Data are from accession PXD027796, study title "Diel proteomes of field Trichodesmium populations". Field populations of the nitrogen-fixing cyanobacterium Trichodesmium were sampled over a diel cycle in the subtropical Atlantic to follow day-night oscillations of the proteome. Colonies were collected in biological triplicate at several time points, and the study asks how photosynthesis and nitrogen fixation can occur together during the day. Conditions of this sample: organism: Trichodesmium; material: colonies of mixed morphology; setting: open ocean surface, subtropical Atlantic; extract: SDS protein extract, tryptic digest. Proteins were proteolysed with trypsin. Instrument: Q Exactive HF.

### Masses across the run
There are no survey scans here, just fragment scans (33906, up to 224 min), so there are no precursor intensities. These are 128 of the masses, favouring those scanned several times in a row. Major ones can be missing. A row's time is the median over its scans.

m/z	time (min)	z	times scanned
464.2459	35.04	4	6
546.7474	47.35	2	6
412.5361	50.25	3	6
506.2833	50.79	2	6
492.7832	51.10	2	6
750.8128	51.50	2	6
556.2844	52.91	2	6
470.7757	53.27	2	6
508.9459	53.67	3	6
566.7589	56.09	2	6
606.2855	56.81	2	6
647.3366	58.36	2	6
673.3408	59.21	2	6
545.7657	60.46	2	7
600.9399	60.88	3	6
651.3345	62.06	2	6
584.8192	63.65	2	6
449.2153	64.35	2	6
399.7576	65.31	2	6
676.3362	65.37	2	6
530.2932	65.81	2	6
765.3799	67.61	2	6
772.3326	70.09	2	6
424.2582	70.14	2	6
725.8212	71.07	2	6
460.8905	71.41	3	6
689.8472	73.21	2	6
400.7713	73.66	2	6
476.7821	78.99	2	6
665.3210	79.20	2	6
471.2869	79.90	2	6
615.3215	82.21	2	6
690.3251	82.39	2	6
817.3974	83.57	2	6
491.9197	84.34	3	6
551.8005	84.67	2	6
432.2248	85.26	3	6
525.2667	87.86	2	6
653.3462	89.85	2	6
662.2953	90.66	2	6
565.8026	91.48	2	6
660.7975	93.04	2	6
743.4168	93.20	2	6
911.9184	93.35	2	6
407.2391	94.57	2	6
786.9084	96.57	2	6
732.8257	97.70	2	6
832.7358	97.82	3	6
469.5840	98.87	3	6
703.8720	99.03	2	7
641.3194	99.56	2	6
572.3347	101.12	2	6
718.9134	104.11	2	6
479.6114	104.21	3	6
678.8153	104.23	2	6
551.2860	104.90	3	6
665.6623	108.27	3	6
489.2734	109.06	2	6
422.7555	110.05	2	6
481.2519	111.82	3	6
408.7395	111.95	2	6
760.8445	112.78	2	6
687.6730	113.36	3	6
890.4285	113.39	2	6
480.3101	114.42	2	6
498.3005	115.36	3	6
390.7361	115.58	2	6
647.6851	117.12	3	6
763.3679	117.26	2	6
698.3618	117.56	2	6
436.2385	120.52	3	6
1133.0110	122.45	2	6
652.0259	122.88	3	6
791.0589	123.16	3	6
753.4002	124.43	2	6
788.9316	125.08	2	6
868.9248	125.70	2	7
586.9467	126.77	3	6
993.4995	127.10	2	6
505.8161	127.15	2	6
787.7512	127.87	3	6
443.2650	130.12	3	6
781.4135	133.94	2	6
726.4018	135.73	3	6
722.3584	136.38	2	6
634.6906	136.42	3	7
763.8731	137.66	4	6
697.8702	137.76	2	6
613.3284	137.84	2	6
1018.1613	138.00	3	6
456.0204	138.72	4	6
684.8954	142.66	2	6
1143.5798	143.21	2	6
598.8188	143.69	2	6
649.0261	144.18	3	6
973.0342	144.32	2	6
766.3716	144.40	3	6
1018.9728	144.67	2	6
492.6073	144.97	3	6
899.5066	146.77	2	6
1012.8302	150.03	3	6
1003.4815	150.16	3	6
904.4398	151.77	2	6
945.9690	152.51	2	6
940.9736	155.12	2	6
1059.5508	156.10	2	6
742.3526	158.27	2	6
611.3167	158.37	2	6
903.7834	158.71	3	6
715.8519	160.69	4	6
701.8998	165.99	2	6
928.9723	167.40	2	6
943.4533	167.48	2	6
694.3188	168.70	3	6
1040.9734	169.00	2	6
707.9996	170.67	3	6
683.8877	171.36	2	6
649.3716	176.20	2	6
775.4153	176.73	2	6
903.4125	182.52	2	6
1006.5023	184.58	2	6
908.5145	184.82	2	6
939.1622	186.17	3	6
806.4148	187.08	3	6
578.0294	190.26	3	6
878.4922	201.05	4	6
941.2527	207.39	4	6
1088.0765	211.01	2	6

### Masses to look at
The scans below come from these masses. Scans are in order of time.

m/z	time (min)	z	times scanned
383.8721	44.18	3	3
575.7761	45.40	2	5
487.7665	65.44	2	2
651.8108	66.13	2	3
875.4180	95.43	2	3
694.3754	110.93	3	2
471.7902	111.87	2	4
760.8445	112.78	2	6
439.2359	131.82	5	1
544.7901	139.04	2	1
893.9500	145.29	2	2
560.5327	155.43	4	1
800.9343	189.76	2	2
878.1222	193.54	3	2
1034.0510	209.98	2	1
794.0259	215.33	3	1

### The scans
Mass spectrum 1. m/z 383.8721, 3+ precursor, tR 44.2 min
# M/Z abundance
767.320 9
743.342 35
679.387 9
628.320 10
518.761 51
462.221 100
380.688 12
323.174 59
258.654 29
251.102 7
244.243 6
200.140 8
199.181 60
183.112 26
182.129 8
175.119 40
Sequences that fit:
1. IIYN(+0.98)ENARR (near certain)
Fragment matches:
175.119,y1
199.181,a2
258.654,y4(2+)
323.174,y5(2+)
380.688,y6(2+)
462.221,y7(2+)
518.761,y8(2+)
628.320,y5-17
743.342,y6-17

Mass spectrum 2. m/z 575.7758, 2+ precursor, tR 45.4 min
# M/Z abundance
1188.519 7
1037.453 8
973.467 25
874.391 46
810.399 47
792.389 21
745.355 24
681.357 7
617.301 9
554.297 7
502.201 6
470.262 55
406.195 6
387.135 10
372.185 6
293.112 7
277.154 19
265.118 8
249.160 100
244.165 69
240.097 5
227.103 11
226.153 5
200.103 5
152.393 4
Sequences that fit:
1. LYEQM(+15.99)PEPK (near certain)
Fragment matches:
226.153,y2-18
227.103,int PE
244.165,y2
249.160,a2
265.118,int YE-28
277.154,b2
293.112,int YE
406.195,b3
470.262,y4
617.301,y5
681.357,y6-64
745.355,y6
810.399,y7-64
874.391,y7
973.467,y8-64
1037.453,y8

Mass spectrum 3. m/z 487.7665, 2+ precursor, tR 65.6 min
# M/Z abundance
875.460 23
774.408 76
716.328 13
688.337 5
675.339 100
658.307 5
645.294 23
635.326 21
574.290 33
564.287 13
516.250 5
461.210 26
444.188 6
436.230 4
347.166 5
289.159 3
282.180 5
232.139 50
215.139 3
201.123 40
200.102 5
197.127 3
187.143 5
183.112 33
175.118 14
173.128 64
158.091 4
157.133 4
Sequences that fit:
1. VTVTLNDGR (near certain)
Fragment matches:
158.091,y1-17
173.128,a2
175.118,y1
183.112,b2-18
187.143,int TL-28
197.127,int TL-18
201.123,b2
215.139,int TL
232.139,y2
282.180,b3-18
347.166,y3
461.210,y4
574.290,y5
658.307,y6-17
675.339,y6
774.408,y7
875.460,y8

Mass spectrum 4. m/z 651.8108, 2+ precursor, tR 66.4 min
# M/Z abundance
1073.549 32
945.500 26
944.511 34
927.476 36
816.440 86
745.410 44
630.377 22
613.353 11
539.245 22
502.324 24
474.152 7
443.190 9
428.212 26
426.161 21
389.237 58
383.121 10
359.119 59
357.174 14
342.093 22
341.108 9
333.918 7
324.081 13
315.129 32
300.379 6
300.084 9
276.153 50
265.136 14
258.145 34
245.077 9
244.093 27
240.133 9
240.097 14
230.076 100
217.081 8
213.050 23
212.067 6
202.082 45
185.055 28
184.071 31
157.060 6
Sequences that fit:
1. NDEQADQIIEK (near certain)
Fragment matches:
202.082,a2
212.067,b2-18
213.050,b2-17
217.081,int DE-28
230.076,b2
244.093,int DQ
245.077,int DE
258.145,y2-18
276.153,y2
315.129,int QAD
341.108,b3-18
342.093,b3-17
357.174,int DQI
359.119,b3
389.237,y3
428.212,int ADQI
443.190,int QADQ
502.324,y4
613.353,y5-17
630.377,y5
745.410,y6
816.440,y7
927.476,y8-17
944.511,y8
1073.549,y9

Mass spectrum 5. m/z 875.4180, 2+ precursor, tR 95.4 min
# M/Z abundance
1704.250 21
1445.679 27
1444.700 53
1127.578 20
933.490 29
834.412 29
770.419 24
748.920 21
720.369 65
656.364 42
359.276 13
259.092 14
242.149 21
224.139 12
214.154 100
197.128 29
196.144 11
Sequences that fit:
1. QISTEEEVNPM(+31.99)TLAR (long shot)
Fragment matches:
214.154,a2
224.139,b2-18
242.149,b2
259.092,int EE
720.369,y6
834.412,y7
933.490,y8

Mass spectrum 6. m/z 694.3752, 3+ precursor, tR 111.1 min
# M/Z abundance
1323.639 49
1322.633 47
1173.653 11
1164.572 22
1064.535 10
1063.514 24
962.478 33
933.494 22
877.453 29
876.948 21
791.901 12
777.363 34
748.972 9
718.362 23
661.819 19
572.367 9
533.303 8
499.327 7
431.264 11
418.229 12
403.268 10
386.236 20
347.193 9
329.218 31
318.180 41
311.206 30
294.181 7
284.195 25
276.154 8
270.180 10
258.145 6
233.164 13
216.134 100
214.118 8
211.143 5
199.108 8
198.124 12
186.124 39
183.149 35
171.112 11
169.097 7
Sequences that fit: unassigned

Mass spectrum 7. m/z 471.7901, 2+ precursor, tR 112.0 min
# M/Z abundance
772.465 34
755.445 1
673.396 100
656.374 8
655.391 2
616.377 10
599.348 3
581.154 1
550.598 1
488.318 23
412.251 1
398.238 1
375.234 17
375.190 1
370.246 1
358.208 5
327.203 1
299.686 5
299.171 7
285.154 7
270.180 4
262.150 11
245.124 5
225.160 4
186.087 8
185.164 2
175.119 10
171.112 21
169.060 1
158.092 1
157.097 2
Sequences that fit:
1. GLVGQIISR (near certain)
Fragment matches:
157.097,int VG
158.092,y1-17
171.112,b2
175.119,y1
186.087,int GQ
245.124,y2-17
262.150,y2
270.180,b3
285.154,int VGQ
299.171,int GQI
299.686,y5-18(2+)
327.203,b4
358.208,y3-17
375.234,y3
398.238,int LVGQ
412.251,int GQII
488.318,y4
599.348,y5-17
616.377,y5
655.391,y6-18
656.374,y6-17
673.396,y6
755.445,y7-17
772.465,y7

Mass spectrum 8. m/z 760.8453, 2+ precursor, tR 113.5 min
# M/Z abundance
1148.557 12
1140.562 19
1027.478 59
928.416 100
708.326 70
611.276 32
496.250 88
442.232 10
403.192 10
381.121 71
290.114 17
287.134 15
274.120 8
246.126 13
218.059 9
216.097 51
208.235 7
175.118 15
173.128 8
Sequences that fit:
1. YGC(+57.02)IVGYPDGTYR (near certain)
Fragment matches:
175.118,y1
218.059,int GC(+57.02)
246.126,int C(+57.02)I-28
274.120,int C(+57.02)I
381.121,b3
496.250,y4
611.276,y5
708.326,y6
928.416,y8
1027.478,y9
1140.562,y10

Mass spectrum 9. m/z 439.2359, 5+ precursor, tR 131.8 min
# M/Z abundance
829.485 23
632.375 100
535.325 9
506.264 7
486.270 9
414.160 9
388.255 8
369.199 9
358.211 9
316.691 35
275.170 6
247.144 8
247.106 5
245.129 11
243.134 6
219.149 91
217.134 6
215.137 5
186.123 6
Sequences that fit: no confident match

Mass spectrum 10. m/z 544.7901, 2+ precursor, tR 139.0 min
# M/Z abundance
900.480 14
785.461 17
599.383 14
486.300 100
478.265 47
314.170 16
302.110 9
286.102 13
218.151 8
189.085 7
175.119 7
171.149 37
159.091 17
Sequences that fit:
1. TSDWLPLTR (near certain)
Fragment matches:
159.091,imm(W)
175.119,y1
189.085,b2
286.102,b3-18
302.110,int DW
486.300,y4
599.383,y5
785.461,y6
900.480,y7

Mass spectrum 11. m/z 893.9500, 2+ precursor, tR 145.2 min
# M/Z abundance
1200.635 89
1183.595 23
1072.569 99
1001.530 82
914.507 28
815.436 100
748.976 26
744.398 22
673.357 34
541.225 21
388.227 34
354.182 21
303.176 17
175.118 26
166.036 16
Sequences that fit: not identified

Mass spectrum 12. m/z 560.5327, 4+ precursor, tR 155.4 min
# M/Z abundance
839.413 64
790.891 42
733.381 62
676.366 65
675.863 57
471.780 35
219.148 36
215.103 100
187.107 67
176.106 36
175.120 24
Sequences that fit:
1. VDVFTPDDHVGDVIGDLNRR (very likely)
Fragment matches:
175.120,y1
187.107,a2
215.103,b2
471.780,y8(2+)
675.863,y12(2+)
676.366,y12(2+) isotope
733.381,y13(2+)
790.891,y14(2+)
839.413,y15(2+)

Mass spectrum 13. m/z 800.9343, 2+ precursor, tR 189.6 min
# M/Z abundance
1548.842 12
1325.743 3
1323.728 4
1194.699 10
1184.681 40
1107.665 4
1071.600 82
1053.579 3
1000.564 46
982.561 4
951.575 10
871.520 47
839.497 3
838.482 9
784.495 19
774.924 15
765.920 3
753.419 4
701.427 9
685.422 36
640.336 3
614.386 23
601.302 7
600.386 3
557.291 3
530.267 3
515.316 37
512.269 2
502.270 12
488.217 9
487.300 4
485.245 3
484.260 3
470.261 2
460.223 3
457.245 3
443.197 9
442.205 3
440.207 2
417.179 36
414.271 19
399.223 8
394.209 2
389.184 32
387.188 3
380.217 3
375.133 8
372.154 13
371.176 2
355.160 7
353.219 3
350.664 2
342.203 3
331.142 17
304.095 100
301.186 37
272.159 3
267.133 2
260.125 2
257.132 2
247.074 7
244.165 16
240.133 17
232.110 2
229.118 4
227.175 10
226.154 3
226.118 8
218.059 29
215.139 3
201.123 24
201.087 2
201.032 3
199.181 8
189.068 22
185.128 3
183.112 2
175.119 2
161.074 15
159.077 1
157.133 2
Sequences that fit:
1. GMDILAESVAVTLGPK (near certain)
Fragment matches:
157.133,int LA-28
161.074,a2
183.112,int VT-18
185.128,int LA
189.068,b2
199.181,int IL-28
201.087,int AE
201.123,int VT
215.139,int TL
226.154,y2-18
227.175,int IL
229.118,int DI
244.165,y2
247.074,int MD
272.159,int AVT
301.186,y3
304.095,b3
342.203,int DIL
387.188,int AESV
389.184,a4
414.271,y4
417.179,b4
502.270,a5
515.316,y5
530.267,b5
601.302,b6
614.386,y6
685.422,y7
784.495,y8
871.520,y9
982.561,y10-18
1000.564,y10
1071.600,y11
1184.681,y12

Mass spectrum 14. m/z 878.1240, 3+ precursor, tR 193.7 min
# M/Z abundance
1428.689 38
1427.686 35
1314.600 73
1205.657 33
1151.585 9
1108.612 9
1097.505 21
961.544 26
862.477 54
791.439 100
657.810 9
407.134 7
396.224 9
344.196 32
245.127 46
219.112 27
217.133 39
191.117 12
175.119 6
Sequences that fit:
1. FALTDQFGRYDIPFVAPGTYVVR (very likely)
Fragment matches:
175.119,y1
191.117,a2
217.133,int PF-28
219.112,b2
245.127,int PF
344.196,int PFV
396.224,y7(2+)
657.810,b11(2+)
791.439,y7
862.477,y8
961.544,y9
1108.612,y10
1205.657,y11
1314.600,b11
1427.686,b12
1428.689,b12 isotope

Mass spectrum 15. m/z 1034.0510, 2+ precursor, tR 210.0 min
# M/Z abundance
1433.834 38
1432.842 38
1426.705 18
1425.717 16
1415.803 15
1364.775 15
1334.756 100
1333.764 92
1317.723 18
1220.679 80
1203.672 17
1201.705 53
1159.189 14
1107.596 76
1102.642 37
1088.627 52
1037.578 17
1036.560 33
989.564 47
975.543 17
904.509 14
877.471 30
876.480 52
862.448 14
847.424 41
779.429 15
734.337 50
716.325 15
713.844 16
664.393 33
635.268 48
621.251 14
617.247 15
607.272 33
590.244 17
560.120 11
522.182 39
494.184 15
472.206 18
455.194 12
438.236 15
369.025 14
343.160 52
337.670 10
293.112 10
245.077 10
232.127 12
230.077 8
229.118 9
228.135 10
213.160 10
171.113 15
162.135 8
Sequences that fit: unknown

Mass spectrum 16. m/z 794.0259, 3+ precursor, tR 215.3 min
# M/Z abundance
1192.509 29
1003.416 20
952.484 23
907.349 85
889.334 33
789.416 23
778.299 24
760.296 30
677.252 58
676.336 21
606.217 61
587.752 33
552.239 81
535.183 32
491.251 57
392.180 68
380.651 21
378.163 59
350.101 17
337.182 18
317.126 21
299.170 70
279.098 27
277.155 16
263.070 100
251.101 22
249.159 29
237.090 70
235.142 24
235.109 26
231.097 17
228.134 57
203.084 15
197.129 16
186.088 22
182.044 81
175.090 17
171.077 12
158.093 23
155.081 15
Sequences that fit:
1. DM(+15.99)SGQAATELTAYLDYVINAMS (very likely)
Fragment matches:
237.090,y2
263.070,b2
299.170,int INA
317.126,int NAM
350.101,b3
378.163,int DYV
392.180,int YLD
491.251,int LDYV
535.183,b5
606.217,b6
677.252,b7
760.296,b8-18
778.299,b8
889.334,b9-18
907.349,b9
1003.416,b10-17
1192.509,b12

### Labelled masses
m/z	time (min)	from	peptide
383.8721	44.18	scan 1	IIYN(+0.98)ENARR
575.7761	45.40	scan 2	LYEQM(+15.99)PEPK
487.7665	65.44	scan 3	VTVTLNDGR
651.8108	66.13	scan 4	NDEQADQIIEK
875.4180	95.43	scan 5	QISTEEEVNPM(+31.99)TLAR (only a guess)
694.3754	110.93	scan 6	no label
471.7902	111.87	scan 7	GLVGQIISR
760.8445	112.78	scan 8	YGC(+57.02)IVGYPDGTYR
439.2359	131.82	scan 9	no label
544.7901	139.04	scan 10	TSDWLPLTR
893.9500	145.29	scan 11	no label
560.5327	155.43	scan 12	VDVFTPDDHVGDVIGDLNRR
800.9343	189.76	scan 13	GMDILAESVAVTLGPK
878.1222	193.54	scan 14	FALTDQFGRYDIPFVAPGTYVVR
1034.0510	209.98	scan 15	no label
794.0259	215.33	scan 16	DM(+15.99)SGQAATELTAYLDYVINAMS